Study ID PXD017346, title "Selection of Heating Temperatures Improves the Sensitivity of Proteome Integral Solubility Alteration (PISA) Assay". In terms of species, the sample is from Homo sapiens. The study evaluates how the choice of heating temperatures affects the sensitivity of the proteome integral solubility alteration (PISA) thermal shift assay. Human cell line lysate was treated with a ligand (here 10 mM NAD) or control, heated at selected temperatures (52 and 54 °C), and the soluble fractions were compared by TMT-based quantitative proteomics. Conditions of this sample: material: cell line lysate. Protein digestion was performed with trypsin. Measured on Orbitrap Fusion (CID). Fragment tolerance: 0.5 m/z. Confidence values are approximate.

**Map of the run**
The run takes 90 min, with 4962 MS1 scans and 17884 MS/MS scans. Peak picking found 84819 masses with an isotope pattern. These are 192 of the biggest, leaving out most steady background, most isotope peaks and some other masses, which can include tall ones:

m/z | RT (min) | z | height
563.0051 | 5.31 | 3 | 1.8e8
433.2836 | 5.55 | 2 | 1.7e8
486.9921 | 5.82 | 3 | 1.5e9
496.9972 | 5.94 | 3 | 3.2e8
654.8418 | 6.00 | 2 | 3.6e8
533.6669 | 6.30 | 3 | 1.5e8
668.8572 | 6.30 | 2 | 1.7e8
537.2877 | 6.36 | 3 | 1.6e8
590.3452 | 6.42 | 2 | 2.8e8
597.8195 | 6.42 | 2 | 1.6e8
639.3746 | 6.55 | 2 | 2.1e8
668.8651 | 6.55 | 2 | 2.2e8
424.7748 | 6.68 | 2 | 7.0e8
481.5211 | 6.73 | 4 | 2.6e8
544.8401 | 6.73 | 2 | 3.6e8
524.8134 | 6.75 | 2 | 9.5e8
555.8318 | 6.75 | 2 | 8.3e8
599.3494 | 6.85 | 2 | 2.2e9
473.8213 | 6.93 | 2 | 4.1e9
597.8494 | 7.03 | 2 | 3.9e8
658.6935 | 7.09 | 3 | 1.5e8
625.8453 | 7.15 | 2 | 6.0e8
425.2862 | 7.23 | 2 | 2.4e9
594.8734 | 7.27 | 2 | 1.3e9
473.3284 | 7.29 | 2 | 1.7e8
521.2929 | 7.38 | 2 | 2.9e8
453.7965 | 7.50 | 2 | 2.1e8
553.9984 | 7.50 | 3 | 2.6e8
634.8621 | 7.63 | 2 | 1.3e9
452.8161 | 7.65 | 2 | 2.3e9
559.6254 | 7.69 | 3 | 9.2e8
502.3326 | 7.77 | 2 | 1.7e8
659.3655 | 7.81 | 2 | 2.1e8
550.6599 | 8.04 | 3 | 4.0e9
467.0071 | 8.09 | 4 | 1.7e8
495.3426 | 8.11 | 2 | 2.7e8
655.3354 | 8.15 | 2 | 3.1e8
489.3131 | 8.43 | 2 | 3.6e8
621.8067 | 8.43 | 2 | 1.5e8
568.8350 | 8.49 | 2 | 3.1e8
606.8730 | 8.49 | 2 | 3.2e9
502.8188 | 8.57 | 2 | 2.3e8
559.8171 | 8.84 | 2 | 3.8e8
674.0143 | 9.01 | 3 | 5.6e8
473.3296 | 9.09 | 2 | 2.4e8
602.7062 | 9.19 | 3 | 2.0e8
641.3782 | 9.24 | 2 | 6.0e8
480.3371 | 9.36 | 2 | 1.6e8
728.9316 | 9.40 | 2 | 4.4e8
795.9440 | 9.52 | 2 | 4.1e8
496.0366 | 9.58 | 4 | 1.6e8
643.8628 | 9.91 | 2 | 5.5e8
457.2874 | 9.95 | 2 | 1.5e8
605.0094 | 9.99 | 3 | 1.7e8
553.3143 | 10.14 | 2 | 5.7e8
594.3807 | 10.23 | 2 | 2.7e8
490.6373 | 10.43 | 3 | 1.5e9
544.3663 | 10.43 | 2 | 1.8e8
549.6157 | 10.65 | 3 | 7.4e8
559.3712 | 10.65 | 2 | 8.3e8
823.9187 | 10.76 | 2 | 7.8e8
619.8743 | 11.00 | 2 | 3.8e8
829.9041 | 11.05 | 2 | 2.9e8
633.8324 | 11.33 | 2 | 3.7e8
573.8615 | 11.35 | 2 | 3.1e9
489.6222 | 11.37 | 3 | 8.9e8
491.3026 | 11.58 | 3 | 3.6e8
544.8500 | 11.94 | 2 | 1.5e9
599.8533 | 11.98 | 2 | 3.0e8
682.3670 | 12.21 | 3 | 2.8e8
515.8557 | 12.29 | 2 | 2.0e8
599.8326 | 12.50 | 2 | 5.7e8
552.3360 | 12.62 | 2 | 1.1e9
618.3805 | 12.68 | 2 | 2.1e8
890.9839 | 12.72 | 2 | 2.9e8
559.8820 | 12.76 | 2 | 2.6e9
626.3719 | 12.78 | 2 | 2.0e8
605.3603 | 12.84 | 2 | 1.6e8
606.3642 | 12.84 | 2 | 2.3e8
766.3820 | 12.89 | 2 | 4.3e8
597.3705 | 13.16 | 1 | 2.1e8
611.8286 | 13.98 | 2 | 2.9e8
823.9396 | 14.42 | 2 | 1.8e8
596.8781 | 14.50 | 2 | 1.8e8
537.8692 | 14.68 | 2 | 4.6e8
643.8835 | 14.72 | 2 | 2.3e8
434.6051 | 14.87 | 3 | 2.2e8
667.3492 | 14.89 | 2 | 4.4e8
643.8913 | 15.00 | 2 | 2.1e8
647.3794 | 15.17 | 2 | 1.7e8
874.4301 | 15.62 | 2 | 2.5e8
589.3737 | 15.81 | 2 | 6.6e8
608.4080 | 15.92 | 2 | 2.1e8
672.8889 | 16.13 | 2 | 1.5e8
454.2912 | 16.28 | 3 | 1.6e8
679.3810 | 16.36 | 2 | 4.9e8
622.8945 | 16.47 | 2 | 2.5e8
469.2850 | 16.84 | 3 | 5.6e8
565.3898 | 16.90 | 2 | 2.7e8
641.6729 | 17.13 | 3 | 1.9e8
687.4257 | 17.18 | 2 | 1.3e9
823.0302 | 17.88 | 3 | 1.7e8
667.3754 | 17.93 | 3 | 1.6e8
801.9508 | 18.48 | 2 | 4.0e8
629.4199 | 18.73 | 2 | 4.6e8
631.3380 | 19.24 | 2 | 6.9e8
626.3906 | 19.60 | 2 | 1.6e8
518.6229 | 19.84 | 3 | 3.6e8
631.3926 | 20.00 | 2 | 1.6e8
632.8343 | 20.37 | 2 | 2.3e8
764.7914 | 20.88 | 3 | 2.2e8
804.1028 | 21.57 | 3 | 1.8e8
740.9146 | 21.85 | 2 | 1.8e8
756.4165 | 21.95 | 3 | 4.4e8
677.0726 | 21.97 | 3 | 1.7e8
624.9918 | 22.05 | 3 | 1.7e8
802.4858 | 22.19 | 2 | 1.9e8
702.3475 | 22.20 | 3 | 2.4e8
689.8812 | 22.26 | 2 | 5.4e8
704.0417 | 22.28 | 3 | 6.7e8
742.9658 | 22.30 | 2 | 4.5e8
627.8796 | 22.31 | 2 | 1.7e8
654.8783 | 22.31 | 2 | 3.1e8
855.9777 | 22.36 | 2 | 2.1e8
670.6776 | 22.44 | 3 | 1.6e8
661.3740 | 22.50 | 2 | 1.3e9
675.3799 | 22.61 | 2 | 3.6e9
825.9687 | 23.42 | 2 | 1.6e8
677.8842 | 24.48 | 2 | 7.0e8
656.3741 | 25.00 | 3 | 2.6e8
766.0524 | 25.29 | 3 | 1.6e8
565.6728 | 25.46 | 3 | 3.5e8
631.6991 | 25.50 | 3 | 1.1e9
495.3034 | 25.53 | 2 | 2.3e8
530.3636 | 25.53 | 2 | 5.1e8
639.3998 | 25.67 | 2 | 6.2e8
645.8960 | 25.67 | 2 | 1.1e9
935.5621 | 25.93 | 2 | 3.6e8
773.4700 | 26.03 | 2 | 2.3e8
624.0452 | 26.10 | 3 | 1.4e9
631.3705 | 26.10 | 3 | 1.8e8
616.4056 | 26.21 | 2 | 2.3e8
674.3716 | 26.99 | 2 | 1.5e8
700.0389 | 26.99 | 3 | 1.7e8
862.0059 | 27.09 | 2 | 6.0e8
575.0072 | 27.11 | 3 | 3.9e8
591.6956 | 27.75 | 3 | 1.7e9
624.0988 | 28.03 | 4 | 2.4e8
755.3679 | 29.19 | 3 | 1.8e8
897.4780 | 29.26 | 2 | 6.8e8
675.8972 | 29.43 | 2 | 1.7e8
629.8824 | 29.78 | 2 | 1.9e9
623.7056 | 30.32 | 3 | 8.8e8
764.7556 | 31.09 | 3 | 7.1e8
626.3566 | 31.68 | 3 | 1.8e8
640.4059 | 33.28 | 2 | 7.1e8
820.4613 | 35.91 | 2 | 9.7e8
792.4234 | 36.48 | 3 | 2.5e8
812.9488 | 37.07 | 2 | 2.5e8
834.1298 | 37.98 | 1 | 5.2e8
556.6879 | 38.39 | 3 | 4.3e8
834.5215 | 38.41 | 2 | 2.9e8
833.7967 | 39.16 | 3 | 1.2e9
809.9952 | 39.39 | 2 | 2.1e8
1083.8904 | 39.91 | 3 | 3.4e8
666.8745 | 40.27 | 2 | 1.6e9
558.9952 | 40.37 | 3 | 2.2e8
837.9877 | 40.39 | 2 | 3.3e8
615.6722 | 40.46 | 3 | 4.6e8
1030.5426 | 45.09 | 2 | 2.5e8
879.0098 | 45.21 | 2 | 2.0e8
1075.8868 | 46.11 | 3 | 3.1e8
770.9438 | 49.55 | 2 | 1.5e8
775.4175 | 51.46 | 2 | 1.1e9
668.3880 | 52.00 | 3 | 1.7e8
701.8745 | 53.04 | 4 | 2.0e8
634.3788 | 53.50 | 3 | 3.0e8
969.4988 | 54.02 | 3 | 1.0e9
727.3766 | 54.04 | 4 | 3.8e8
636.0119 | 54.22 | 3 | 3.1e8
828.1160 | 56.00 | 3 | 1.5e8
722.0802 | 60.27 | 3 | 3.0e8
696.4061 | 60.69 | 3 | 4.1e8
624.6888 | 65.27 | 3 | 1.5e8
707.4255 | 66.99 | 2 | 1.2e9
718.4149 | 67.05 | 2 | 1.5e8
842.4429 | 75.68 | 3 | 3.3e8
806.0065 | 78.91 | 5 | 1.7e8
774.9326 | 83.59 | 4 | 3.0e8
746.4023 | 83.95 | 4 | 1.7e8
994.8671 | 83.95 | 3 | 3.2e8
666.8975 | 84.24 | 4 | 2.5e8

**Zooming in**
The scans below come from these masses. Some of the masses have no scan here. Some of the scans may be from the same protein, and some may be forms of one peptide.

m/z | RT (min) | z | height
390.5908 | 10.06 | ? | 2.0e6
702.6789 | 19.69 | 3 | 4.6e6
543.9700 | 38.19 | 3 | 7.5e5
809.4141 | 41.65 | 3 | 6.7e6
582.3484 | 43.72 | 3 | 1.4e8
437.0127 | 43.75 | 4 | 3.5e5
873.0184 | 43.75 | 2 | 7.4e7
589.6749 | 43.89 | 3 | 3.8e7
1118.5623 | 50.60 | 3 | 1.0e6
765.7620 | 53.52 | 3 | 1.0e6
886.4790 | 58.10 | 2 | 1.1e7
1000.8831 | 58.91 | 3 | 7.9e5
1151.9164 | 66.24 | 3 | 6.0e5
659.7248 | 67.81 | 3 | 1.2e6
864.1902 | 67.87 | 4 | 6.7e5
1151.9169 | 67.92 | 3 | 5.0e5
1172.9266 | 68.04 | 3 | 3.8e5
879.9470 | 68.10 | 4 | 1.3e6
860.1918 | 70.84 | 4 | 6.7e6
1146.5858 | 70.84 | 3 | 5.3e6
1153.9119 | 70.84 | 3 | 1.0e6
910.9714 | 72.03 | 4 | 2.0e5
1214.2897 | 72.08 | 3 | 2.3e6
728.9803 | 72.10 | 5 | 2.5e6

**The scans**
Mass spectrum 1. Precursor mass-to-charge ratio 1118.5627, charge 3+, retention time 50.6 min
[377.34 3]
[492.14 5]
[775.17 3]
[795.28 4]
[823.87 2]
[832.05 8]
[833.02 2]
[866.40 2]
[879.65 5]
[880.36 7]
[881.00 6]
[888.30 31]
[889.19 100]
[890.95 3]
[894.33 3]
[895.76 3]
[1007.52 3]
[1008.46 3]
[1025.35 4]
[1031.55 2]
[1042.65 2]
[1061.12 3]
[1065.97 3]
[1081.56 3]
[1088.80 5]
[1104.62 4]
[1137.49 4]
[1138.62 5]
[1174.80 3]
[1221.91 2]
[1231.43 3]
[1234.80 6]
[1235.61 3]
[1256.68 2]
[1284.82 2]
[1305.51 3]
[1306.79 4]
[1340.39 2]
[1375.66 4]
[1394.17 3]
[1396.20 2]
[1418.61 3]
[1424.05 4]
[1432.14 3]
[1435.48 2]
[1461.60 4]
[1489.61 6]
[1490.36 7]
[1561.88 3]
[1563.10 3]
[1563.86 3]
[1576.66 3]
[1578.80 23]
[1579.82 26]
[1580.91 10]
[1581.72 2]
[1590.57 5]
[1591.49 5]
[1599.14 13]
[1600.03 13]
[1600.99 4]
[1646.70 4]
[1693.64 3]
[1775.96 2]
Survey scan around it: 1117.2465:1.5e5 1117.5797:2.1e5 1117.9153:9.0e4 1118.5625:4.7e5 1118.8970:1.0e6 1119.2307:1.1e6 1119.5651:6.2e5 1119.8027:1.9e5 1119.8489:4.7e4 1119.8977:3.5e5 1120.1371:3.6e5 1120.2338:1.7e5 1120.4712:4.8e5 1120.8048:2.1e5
Sequence: [TMT6plex]-FGGC[Carbamidomethyl]GSVLNIASADLPNTGRPFQC[Carbamidomethyl]IPGYR (very likely, 90%)
Protein: tRNA-specific adenosine deaminase 2 (ADAT2, Q7Z6V5)
Labelled peaks:
mz,ion
377.34,b1
492.14,y4
795.28,b6
832.05,y14++
888.30,y15++
894.33,b7
1007.52,b8
1137.49,y9
1234.80,b10
1235.61,b10 isotope
1578.80,b14
1579.82,b14 isotope
1590.57,b28++
1775.96,y15

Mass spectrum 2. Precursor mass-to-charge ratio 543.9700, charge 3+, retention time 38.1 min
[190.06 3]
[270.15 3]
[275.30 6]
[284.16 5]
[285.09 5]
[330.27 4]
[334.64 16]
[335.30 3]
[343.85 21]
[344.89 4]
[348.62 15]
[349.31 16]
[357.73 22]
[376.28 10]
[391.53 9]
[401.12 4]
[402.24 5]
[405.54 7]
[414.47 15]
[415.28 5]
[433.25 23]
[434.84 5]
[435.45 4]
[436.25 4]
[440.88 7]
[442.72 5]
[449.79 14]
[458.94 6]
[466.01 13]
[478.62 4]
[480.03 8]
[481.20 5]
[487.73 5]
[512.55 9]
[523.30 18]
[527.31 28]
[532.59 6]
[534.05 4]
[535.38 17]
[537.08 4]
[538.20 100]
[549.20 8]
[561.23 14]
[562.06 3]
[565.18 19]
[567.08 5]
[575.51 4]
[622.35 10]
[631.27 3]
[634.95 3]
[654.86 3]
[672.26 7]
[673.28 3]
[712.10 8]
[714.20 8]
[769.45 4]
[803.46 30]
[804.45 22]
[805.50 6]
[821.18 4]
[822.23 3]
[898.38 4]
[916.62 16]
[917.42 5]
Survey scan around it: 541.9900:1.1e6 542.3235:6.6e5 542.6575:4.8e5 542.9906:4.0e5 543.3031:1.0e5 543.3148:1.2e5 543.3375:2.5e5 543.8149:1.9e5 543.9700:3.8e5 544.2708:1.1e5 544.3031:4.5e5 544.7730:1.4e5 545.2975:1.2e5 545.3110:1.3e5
Sequence: [TMT6plex]-LHSFLGDD[Dehydrated]VFLR (likely, 65%); [TMT6plex]-LHSFLGD[Dehydrated]DVFLR (long shot, 25%)
Protein: Glycogen phosphorylase, liver form (PYGL, P06737)
Labelled peaks, assuming the first:
mz,ion
270.15,y2-H2O
357.73,b4++
402.24,y7++
414.47,b5++
442.72,b6++
449.79,y8-H2O++
523.30,y9-H2O++
538.20,prec-H2O+++
631.27,y5
714.20,b4
803.46,y7
916.62,y8
917.42,y8 isotope

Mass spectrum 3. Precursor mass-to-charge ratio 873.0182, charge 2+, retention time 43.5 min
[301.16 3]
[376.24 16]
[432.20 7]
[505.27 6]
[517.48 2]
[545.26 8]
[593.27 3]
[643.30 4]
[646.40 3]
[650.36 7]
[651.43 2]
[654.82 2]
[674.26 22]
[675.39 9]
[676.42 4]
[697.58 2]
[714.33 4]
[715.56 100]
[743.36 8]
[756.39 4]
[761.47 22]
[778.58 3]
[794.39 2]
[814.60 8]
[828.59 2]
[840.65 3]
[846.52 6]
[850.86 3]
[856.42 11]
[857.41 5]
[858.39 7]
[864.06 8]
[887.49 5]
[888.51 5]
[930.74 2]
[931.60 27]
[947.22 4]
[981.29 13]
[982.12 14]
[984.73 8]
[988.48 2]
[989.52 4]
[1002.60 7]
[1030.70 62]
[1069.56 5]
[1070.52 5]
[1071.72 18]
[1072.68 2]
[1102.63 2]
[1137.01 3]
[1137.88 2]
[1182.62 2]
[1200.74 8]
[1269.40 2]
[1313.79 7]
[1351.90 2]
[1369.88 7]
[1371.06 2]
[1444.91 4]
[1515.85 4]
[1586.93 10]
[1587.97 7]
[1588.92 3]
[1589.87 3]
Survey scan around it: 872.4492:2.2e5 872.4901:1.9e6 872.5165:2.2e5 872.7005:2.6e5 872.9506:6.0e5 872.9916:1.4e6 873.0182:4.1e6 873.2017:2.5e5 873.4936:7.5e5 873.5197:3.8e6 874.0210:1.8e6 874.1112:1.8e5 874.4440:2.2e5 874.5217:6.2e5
Sequence: [TMT6plex]-AMLESIGVPLEK[TMT6plex] (near certain, 99%)
Protein: Tyrosine--tRNA ligase, cytoplasmic (YARS1, P54577)
Labelled peaks:
mz,ion
301.16,b1
376.24,y1
432.20,b2
505.27,y2
517.48,a3
545.26,b3
646.40,a4
674.26,b4
675.39,b4 isotope
697.58,y4-H2O
715.56,y4
743.36,b5-H2O
761.47,b5
814.60,y5
846.52,a6
856.42,b6-H2O
857.41,b6-H2O isotope
864.06,prec-H2O++
931.60,b7
984.73,y7
1002.60,a8
1030.70,b8
1071.72,y8
1072.68,y8 isotope
1182.62,y9-H2O
1200.74,y9
1313.79,y10
1351.90,b11-H2O
1369.88,b11
1371.06,b11 isotope
1444.91,y11

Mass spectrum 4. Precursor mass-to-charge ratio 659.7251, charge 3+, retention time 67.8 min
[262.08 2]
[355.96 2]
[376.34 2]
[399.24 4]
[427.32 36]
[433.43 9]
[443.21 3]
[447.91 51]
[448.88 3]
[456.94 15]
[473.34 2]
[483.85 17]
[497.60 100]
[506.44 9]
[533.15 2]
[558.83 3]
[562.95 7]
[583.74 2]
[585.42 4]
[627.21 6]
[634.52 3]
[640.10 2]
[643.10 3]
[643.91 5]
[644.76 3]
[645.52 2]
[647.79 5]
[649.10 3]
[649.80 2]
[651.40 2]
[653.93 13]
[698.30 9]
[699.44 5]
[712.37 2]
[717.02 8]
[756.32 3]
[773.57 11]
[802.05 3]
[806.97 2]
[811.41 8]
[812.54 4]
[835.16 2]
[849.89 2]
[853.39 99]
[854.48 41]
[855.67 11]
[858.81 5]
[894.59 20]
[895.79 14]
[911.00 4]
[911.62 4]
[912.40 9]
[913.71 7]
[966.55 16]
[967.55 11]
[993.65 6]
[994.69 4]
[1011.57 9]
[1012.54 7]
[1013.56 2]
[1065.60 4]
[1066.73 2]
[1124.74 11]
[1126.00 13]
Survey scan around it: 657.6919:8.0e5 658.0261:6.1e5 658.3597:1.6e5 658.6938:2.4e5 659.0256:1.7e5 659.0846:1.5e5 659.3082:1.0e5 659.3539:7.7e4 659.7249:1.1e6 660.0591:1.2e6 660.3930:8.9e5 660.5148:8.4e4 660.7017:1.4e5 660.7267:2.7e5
Sequence: [TMT6plex]-LLEILTVLPEEVHSR (near certain, 99%)
Protein: Transportin-3 (TNPO3, Q9Y5L0)
Labelled peaks:
mz,ion
262.08,y2
399.24,y3
427.32,y7++
456.94,b6++
483.85,y8++
497.60,b7-H2O++
506.44,b7++
562.95,b8++
585.42,b3
627.21,y5
653.93,prec-H2O+++
698.30,b4
699.44,b4 isotope
756.32,y6
811.41,b5
812.54,b5 isotope
853.39,y7
854.48,y7 isotope
894.59,b6-H2O
895.79,b6-H2O isotope
912.40,b6
966.55,y8
967.55,y8 isotope
993.65,b7-H2O
994.69,b7-H2O isotope
1011.57,b7
1012.54,b7 isotope
1065.60,y9
1066.73,y9 isotope
1124.74,b8

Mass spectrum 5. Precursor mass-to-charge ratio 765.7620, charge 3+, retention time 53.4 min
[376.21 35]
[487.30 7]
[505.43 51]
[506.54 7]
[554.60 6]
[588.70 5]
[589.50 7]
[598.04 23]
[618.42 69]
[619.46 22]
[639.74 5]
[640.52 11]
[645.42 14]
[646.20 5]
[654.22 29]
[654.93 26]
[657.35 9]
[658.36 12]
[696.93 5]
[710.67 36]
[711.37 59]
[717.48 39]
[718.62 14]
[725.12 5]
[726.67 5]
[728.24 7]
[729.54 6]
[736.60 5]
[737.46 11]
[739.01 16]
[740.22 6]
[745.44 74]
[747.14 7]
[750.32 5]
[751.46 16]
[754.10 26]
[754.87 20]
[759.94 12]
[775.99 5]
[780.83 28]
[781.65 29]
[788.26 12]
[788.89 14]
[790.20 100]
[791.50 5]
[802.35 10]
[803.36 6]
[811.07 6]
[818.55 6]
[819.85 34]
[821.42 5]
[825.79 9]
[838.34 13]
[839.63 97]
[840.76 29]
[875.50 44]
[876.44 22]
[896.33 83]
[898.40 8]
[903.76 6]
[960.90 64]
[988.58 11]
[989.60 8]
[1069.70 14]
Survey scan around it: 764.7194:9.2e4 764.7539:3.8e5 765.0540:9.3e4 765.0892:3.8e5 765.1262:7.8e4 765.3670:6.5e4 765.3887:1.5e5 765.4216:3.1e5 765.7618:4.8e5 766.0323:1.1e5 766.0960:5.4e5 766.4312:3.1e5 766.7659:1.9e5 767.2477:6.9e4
Sequence: [TMT6plex]-RDSGSGGFNSLISAVLEK[TMT6plex] (near certain, 99%)
Protein: Zinc finger and BTB domain-containing protein 40 (ZBTB40, Q9NUA8)
Labelled peaks:
mz,ion
376.21,y1
487.30,y2-H2O
505.43,y2
506.54,y2 isotope
598.04,b10++
618.42,y3
619.46,y3 isotope
645.42,b4 or b11-H2O++
654.22,b11++
711.37,b12++
717.48,y4
718.62,y4 isotope
754.10,y12++
759.94,prec-H2O+++
790.20,b14++
839.63,b15++
875.50,y6
876.44,y6 isotope
896.33,b16++
898.40,y16++
960.90,b17++
988.58,y7
989.60,y7 isotope

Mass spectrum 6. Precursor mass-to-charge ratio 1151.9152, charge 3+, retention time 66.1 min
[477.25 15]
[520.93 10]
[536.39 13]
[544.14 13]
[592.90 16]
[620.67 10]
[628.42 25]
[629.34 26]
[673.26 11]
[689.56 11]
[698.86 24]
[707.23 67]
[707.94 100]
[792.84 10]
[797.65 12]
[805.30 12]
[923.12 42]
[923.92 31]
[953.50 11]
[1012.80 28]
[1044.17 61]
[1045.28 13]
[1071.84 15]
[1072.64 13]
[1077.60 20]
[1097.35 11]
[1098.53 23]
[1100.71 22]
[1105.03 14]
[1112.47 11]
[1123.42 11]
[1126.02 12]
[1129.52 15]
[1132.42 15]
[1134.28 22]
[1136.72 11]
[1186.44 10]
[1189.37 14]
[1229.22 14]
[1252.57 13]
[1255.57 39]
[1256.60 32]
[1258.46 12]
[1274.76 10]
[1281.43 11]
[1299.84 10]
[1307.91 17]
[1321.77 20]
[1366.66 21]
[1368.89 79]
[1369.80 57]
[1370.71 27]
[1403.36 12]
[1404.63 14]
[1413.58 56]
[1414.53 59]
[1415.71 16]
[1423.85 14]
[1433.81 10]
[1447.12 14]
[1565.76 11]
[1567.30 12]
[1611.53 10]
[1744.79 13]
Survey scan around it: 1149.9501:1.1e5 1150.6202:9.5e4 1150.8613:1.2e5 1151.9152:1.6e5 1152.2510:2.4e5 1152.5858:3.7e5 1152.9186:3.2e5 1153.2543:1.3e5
Sequence: [TMT6plex]-WIDTQVVLALPYDTPVPGYM[Oxidation]NNTVNTMR (likely, 80%); [TMT6plex]-WIDTQVVLALPYDTPVPGYMNNTVNTM[Oxidation]R (long shot, 10%)
Protein: Glycogen phosphorylase, liver form (PYGL, P06737)
Labelled peaks, assuming the first:
mz,ion
707.23,y12++
805.30,y14++
923.12,b14++
1098.53,b18++
1255.57,b9
1256.60,b9 isotope
1368.89,b10
1369.80,b10 isotope
1413.58,y12
1414.53,y12 isotope
1565.76,b26-H2O++

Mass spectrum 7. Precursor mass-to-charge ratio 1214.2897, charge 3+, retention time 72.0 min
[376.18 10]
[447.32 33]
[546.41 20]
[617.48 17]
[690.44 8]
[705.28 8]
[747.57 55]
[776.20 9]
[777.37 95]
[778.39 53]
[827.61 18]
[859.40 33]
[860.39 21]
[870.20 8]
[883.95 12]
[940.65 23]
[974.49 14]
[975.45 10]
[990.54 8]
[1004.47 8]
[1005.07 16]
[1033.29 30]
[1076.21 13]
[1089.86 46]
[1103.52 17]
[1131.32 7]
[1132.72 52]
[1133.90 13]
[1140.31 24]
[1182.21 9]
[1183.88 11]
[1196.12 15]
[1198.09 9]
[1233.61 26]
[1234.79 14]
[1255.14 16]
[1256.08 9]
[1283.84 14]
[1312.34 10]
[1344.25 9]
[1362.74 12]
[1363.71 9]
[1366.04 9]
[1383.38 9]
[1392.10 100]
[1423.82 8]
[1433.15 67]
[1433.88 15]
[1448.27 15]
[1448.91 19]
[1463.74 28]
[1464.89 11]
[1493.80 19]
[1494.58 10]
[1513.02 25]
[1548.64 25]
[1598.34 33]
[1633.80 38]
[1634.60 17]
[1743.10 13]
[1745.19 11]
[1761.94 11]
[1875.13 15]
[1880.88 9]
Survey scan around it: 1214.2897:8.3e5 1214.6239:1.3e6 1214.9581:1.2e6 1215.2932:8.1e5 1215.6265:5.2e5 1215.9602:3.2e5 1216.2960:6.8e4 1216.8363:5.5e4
Sequence: [TMT6plex]-ERFDPTQFQDC[Carbamidomethyl]IIQGLTETGTDLEAVAK[TMT6plex] (near certain, 99%)
Protein: eIF5-mimic protein 2 (BZW1, Q7L1Q6)
Labelled peaks:
mz,ion
376.18,y1
447.32,y2
546.41,y3
617.48,y4 or y10++
747.57,b10++
777.37,b4
778.39,b4 isotope
827.61,b11++
859.40,y6
860.39,y6 isotope
883.95,b12++
940.65,b13++
974.49,y7
1004.47,b14++
1033.29,b15++
1089.86,b16++
1103.52,b7
1131.32,b17-H2O++
1132.72,y9
1133.90,y9 isotope
1140.31,b17++
1233.61,y10
1234.79,y10 isotope
1255.14,b19++
1283.84,b20++
1362.74,y11
1363.71,y11 isotope
1392.10,b22++
1423.82,y24-H2O++
1433.15,y24++
1448.27,b23++
1463.74,y12
1464.89,y12 isotope
1493.80,b10
1513.02,b24++
1548.64,b25++
1633.80,y14 or b27++
1761.94,y15
1875.13,y16

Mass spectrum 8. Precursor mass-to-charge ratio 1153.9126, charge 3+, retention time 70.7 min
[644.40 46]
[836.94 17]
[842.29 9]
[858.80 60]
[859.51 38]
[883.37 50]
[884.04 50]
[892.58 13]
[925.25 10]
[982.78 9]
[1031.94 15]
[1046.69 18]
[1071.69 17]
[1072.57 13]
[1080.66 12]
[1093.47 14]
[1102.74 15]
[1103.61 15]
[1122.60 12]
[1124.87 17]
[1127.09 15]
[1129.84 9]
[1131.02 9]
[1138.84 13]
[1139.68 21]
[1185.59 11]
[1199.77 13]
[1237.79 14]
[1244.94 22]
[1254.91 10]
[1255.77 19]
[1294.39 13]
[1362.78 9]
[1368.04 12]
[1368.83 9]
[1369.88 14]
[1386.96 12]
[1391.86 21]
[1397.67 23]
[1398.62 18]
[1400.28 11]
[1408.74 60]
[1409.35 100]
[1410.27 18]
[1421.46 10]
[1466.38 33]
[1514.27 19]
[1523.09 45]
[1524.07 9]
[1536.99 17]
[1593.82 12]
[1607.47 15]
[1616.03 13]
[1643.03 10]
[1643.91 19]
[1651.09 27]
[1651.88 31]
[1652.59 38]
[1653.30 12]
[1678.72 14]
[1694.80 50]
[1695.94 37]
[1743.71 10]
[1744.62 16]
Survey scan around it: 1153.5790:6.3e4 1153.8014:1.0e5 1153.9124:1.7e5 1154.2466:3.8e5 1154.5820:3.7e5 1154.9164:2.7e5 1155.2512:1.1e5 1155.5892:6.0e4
Sequence: [TMT6plex]-WIDTQVVLALPYDTPVPGYMNNTVNTMR, carrying a sodium ion in place of a proton (+21.982 Da) at an undetermined site (toss-up, 40%)
Protein: Glycogen phosphorylase, liver form (PYGL, P06737), if the peptide is right
Labelled peaks:
mz,ion
644.40,b3
925.25,b14-H2O++
982.78,b15++
1031.94,b16++
1046.69,y18++
1071.69,b7
1072.57,b7 isotope
1080.66,y9 or b17++
1138.84,y20++
1237.79,b9-H2O
1244.94,y22++
1255.77,b9
1294.39,y23++
1397.67,y12
1398.62,y12 isotope
1408.74,y25++
1466.38,y26++
1523.09,y27++
1593.82,y14
1694.80,y15
1695.94,y15 isotope

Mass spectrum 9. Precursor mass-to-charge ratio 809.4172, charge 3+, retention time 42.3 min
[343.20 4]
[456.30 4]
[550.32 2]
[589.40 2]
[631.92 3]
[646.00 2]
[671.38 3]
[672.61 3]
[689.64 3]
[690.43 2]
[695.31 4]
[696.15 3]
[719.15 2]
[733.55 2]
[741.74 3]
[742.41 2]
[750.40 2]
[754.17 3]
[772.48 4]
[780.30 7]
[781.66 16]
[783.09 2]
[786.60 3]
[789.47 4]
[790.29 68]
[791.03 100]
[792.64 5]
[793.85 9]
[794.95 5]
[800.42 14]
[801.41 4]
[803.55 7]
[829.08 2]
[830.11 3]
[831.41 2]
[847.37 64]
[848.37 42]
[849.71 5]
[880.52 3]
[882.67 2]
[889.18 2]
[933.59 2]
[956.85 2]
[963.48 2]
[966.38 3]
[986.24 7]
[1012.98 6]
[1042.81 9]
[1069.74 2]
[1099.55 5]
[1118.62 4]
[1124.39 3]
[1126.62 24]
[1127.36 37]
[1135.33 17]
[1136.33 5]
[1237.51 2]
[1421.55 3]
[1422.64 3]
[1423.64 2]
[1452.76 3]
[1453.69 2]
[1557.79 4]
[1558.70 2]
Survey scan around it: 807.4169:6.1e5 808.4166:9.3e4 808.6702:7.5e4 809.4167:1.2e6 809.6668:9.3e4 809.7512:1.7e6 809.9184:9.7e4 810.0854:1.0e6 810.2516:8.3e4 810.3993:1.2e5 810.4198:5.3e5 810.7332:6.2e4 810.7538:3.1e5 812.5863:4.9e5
Sequence: [TMT6plex]-LLSQEPSNGISSDPTVFLDR + a sodium ion in place of a proton (+21.982 Da) (site open) (toss-up, 40%)
Protein: Transportin-3 (TNPO3, Q9Y5L0), if the peptide is right
Labelled peaks:
mz,ion
343.20,b1
456.30,b2
550.32,y4
671.38,b4
750.40,y6
781.66,b13-H2O++
790.29,b13++
793.85,y15-H2O++
847.37,y7
848.37,y7 isotope
880.52,b15-H2O++
1042.81,y19++
1126.62,b19++

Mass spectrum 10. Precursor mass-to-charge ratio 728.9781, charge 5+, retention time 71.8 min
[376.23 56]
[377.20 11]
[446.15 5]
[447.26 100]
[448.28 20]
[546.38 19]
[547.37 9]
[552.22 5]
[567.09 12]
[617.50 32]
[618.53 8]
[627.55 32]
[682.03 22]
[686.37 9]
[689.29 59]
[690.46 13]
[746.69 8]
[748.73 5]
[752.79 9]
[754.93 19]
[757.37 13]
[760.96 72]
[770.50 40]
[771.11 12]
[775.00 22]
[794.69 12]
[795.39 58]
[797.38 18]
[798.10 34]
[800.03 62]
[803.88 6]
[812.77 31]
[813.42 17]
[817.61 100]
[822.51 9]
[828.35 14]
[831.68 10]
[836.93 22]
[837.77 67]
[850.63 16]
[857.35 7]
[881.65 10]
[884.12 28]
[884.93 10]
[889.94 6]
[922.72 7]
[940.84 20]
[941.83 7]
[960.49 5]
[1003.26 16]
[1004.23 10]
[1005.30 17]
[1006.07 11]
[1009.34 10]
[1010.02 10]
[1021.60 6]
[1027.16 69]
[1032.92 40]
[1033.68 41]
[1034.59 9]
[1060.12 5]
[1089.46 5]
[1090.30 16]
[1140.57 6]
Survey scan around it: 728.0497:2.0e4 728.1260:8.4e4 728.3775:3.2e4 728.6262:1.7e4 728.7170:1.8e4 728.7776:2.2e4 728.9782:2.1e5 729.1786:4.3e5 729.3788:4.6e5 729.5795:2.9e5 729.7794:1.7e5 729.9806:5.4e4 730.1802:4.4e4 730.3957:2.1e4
Same neutral mass as scan 7, in a different charge state and at about the same time. Recurring here: scan 7's b12++, b15++, y1, y2 and y3.
Sequence: [TMT6plex]-ERFDPTQFQDC[Carbamidomethyl]IIQGLTETGTDLEAVAK[TMT6plex] (very likely, 90%)
Protein: eIF5-mimic protein 2 (BZW1, Q7L1Q6)
Labelled peaks:
mz,ion
376.23,y1
377.20,y1 isotope
447.26,y2
448.28,y2 isotope
546.38,y3
547.37,y3 isotope
552.22,b7++
567.09,y9++
617.50,y4
618.53,y4 isotope
682.03,y11++
817.61,y14++
857.35,b5-NH3
881.65,y15++
884.12,b12++
1032.92,b15++

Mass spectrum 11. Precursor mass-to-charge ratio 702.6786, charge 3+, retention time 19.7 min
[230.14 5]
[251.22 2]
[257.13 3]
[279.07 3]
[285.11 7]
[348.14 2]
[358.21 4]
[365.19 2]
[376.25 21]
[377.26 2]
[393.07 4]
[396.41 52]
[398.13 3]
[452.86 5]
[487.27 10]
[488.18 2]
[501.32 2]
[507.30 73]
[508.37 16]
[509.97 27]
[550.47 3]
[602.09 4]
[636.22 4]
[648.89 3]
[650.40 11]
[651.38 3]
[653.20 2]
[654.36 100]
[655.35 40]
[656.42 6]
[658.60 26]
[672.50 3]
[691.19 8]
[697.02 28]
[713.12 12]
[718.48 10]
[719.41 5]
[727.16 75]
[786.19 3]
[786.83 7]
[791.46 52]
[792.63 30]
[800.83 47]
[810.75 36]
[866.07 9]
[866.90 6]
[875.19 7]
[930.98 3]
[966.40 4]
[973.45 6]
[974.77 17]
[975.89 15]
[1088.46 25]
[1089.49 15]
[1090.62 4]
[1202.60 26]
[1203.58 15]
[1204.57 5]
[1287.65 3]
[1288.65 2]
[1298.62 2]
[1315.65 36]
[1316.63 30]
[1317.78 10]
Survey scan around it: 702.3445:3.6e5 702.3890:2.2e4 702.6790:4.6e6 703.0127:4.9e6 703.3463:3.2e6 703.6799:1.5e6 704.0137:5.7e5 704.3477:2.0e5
Sequence: [TMT6plex]-QEYC[Carbamidomethyl]YDNIHFMK[TMT6plex] (near certain, 99%)
Protein: eIF5-mimic protein 2 (BZW1, Q7L1Q6) (or a close relative)
Labelled peaks:
mz,ion
358.21,b1
376.25,y1
377.26,y1 isotope
396.41,y4++
452.86,y5++
487.27,b2
488.18,b2 isotope
507.30,y2
508.37,y2 isotope
509.97,y6++
648.89,y8++
650.40,b3
651.38,b3 isotope
654.36,y3
655.35,y3 isotope
658.60,b8++
697.02,prec-H2O+++
727.16,b9++
791.46,y4
792.63,y4 isotope
800.83,b10++
810.75,y10++
866.07,b11++ or y11-H2O++
875.19,y11++
973.45,b5
1088.46,b6
1089.49,b6 isotope
1202.60,b7
1203.58,b7 isotope
1315.65,b8
1316.63,b8 isotope

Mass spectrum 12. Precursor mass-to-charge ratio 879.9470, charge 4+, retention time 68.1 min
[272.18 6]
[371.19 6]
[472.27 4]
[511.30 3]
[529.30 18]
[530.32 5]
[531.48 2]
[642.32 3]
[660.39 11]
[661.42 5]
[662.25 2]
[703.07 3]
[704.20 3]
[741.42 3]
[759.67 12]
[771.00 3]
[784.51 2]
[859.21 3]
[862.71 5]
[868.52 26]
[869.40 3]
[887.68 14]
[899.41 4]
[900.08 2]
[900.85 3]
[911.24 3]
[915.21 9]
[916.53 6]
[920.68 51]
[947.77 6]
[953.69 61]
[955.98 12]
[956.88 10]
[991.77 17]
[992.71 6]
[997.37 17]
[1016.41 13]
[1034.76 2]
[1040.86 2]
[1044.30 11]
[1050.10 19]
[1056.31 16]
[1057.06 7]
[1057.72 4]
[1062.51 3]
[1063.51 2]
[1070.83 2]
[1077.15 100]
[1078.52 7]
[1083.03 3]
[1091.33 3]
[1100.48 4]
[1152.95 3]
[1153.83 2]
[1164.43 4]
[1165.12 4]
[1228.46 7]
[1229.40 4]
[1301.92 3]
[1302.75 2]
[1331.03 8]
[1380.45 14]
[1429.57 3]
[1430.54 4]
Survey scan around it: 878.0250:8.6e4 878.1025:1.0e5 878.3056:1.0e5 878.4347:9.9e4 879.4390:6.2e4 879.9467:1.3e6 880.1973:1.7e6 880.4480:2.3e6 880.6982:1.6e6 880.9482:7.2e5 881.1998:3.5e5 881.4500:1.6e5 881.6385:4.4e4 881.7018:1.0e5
Sequence: [TMT6plex]-MLSELK[TMT6plex]DEYDDLAESEQFGVVMGTVPR (near certain, 99%)
Protein: Protein diaphanous homolog 1 (DIAPH1, O60610)
Labelled peaks:
mz,ion
272.18,y2
371.19,y3
472.27,y4
511.30,y5-H2O
529.30,y5
530.32,y5 isotope
642.32,y6-H2O
660.39,y6
661.42,y6 isotope
703.07,b8++
741.42,y7-H2O
915.21,y9
955.98,b12++
991.77,b13++
1056.31,b14++
1062.51,y10
1063.51,y10 isotope

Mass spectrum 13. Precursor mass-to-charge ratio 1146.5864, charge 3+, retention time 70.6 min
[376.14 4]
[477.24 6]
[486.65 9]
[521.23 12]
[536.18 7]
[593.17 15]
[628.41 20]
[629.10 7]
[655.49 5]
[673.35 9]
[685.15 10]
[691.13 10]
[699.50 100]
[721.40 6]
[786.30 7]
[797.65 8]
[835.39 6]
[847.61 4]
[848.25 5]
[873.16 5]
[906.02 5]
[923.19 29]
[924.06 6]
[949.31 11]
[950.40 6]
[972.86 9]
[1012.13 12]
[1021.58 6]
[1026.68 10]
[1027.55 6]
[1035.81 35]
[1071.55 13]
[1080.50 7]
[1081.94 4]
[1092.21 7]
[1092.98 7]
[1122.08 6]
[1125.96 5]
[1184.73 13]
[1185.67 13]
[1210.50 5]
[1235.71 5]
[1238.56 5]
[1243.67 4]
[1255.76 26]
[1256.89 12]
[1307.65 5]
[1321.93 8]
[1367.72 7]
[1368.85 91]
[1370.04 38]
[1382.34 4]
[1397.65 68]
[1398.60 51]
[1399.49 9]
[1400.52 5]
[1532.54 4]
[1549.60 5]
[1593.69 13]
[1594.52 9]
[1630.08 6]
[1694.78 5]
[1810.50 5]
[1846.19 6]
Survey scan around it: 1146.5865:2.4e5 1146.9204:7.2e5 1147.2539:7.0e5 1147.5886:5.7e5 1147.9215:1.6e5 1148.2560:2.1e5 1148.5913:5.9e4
Sequence: [TMT6plex]-WIDTQVVLALPYDTPVPGYMNNTVNTMR (near certain, 99%)
Protein: Glycogen phosphorylase, liver form (PYGL, P06737)
Labelled peaks:
mz,ion
521.23,y4
628.41,b9++
685.15,b10++
699.50,y12++
721.40,y6
797.65,y14++
835.39,y7
923.19,b14++
949.31,y8
950.40,y8 isotope
1012.13,b16-H2O++
1026.68,y18-H2O++
1035.81,y18++
1071.55,b7
1080.50,y9
1092.21,y19++
1184.73,b8
1185.67,b8 isotope
1243.67,y10
1255.76,b9
1256.89,b9 isotope
1368.85,b10
1370.04,b10 isotope
1397.65,y12
1398.60,y12 isotope
1593.69,y14
1594.52,y14 isotope
1694.78,y15

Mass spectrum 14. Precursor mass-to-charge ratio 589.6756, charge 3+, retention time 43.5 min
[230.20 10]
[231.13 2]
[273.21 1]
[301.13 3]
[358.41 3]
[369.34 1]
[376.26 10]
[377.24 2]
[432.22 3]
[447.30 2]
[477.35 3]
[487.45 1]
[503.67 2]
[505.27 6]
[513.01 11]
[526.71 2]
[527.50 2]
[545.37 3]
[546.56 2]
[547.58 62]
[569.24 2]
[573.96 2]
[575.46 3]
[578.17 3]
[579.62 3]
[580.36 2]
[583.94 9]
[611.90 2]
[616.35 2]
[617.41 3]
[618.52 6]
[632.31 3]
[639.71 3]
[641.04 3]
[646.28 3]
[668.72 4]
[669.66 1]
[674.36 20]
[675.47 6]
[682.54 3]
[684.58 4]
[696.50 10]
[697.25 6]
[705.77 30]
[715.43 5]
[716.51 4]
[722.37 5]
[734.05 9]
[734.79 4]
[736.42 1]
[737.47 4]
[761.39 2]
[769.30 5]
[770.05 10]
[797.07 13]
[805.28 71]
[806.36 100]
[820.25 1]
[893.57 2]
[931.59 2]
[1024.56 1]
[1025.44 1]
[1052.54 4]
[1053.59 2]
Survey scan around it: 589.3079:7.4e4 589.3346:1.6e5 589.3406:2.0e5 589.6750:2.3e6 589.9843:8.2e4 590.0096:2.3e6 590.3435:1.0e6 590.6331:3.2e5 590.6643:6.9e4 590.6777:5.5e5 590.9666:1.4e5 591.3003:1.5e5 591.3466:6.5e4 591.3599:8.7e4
Sequence: no reliable match

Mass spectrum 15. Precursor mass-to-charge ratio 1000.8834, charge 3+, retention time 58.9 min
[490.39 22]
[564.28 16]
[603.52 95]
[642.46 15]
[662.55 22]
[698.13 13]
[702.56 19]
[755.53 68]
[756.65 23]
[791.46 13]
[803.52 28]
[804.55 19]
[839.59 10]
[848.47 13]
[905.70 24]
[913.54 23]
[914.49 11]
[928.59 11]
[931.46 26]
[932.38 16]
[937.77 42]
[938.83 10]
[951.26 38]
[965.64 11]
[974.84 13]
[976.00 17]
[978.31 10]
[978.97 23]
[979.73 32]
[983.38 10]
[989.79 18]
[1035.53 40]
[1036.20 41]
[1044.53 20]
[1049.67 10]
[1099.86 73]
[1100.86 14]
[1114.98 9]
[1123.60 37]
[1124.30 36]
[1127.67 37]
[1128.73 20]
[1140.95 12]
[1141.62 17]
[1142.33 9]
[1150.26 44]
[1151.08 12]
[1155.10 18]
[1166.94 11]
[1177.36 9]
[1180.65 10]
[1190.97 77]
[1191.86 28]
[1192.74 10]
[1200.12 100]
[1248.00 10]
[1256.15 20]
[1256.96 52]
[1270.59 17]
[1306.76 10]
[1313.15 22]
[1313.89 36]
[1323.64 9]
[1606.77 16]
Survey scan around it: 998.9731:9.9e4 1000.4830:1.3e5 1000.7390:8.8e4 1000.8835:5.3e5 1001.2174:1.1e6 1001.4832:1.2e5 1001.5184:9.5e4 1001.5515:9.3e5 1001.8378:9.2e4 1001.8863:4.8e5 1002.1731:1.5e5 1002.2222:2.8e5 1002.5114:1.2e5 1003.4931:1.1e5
Sequence: [TMT6plex]-QHFIPFQPVAGENDFLQTVINK[TMT6plex] (near certain, 99%)
Protein: Dedicator of cytokinesis protein 1 (DOCK1, Q14185)
Labelled peaks:
mz,ion
490.39,y2
564.28,b7++
603.52,y3
642.46,b3
662.55,b9++
698.13,b10++
702.56,y4
755.53,b4
756.65,b4 isotope
803.52,y5
804.55,y5 isotope
905.70,b14++
913.54,y6-H2O
914.49,y6-H2O isotope
931.46,y6
932.38,y6 isotope
937.77,y15++
978.97,b15++
1035.53,b16++
1044.53,y7
1099.86,b17++
1123.60,y18++
1127.67,b7
1128.73,b7 isotope
1150.26,b18++
1180.65,y19++
1190.97,b19-H2O++
1200.12,b19++
1256.15,b20++
1306.76,y9
1313.15,b21++ or y21-H2O++
1323.64,b9
1606.77,y12

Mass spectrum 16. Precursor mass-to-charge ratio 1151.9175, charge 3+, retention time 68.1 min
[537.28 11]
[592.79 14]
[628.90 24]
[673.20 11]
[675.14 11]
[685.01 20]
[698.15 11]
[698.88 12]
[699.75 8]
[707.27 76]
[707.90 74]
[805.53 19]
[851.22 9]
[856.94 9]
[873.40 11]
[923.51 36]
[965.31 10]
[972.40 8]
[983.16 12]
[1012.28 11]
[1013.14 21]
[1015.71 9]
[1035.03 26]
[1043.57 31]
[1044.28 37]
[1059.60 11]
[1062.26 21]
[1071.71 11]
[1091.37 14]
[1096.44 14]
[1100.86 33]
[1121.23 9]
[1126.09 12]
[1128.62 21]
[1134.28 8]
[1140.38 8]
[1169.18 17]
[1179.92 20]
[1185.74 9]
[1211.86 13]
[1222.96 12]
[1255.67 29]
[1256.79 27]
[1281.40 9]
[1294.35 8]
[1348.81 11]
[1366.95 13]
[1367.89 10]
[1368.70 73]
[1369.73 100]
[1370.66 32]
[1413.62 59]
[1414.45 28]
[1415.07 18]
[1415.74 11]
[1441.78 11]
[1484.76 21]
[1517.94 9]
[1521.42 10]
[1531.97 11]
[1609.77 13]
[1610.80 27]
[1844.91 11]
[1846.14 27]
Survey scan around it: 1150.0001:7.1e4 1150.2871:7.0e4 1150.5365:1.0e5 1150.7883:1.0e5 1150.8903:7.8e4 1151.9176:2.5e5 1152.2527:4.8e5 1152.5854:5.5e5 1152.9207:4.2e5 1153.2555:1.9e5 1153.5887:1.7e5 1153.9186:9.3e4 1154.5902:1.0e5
Relative to scan 13, this peptide measures about 15.99 Da heavier. Recurring here: scan 13's b7, b9 and b10. Moved by the same mass: scan 13's y4 to 537.28, y7 to 851.22, y8 to 965.31, y9 to 1096.44, y12 to 1413.62.
Sequence: [TMT6plex]-WIDTQVVLALPYDTPVPGYMNNTVNTM[Oxidation]R (very likely, 85%)
Protein: Glycogen phosphorylase, liver form (PYGL, P06737)
Labelled peaks:
mz,ion
537.28,y4
707.27,y12++
805.53,y14++
851.22,y7
873.40,b5
965.31,y8
972.40,b6
1012.28,b16-H2O++
1043.57,y18++
1071.71,b7
1096.44,y9
1179.92,b19++
1255.67,b9
1256.79,b9 isotope
1368.70,b10
1413.62,y12
1414.45,y12 isotope
1609.77,y14
1610.80,b12-H2O
1844.91,b14

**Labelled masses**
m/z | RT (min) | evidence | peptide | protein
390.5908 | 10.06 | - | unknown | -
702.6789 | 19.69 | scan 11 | [TMT6plex]-QEYC[Carbamidomethyl]YDNIHFMK[TMT6plex] | BZW1 (or a close relative)
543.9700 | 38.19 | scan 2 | [TMT6plex]-LHSFLGDD[Dehydrated]VFLR (site uncertain) | PYGL
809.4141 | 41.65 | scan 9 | [TMT6plex]-LLSQEPSNGISSDPTVFLDR, carrying a sodium ion in place of a proton (+21.982 Da) at an undetermined site (only a guess) | TNPO3, if the peptide is right
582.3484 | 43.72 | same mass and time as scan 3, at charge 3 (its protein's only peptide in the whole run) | [TMT6plex]-AMLESIGVPLEK[TMT6plex] | YARS1 (rests on one peptide)
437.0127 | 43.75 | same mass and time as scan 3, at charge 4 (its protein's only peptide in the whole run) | [TMT6plex]-AMLESIGVPLEK[TMT6plex] | YARS1 (rests on one peptide)
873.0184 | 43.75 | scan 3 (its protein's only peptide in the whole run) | [TMT6plex]-AMLESIGVPLEK[TMT6plex] | YARS1 (rests on one peptide)
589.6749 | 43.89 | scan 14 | unknown | -
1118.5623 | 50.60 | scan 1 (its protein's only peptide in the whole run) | [TMT6plex]-FGGC[Carbamidomethyl]GSVLNIASADLPNTGRPFQC[Carbamidomethyl]IPGYR | ADAT2 (rests on one peptide)
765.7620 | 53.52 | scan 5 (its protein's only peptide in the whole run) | [TMT6plex]-RDSGSGGFNSLISAVLEK[TMT6plex] | ZBTB40 (rests on one peptide)
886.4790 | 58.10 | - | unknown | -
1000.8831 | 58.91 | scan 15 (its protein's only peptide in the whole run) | [TMT6plex]-QHFIPFQPVAGENDFLQTVINK[TMT6plex] | DOCK1 (rests on one peptide)
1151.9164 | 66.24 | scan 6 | [TMT6plex]-WIDTQVVLALPYDTPVPGYM[Oxidation]NNTVNTMR (site uncertain) | PYGL
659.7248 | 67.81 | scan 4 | [TMT6plex]-LLEILTVLPEEVHSR | TNPO3
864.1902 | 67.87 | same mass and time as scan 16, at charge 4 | [TMT6plex]-WIDTQVVLALPYDTPVPGYMNNTVNTM[Oxidation]R | PYGL
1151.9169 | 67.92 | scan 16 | [TMT6plex]-WIDTQVVLALPYDTPVPGYMNNTVNTM[Oxidation]R | PYGL
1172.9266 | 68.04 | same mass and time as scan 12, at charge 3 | [TMT6plex]-MLSELK[TMT6plex]DEYDDLAESEQFGVVMGTVPR | DIAPH1
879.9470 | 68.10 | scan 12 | [TMT6plex]-MLSELK[TMT6plex]DEYDDLAESEQFGVVMGTVPR | DIAPH1
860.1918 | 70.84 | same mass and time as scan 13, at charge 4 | [TMT6plex]-WIDTQVVLALPYDTPVPGYMNNTVNTMR | PYGL
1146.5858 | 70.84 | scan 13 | [TMT6plex]-WIDTQVVLALPYDTPVPGYMNNTVNTMR | PYGL
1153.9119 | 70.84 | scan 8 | [TMT6plex]-WIDTQVVLALPYDTPVPGYMNNTVNTMR + a sodium ion in place of a proton (+21.982 Da) (site open) (only a guess) | PYGL, if the peptide is right
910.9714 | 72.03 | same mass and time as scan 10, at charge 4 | [TMT6plex]-ERFDPTQFQDC[Carbamidomethyl]IIQGLTETGTDLEAVAK[TMT6plex] | BZW1
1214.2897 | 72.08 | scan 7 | [TMT6plex]-ERFDPTQFQDC[Carbamidomethyl]IIQGLTETGTDLEAVAK[TMT6plex] | BZW1
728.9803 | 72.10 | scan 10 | [TMT6plex]-ERFDPTQFQDC[Carbamidomethyl]IIQGLTETGTDLEAVAK[TMT6plex] | BZW1

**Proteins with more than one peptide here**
- Scans 2, 6, 13 and 16: 2 peptides of Glycogen phosphorylase, liver form (PYGL, P06737). These scans cover residues 216-243 and 522-533 of its 847 residues. Scan 8 may belong here too.
- Scans 7, 10 and 11: 2 peptides of eIF5-mimic protein 2 (BZW1, Q7L1Q6). These scans cover residues 25-52 and 346-357 of its 419 residues. 1 of the peptides could also come from a close relative.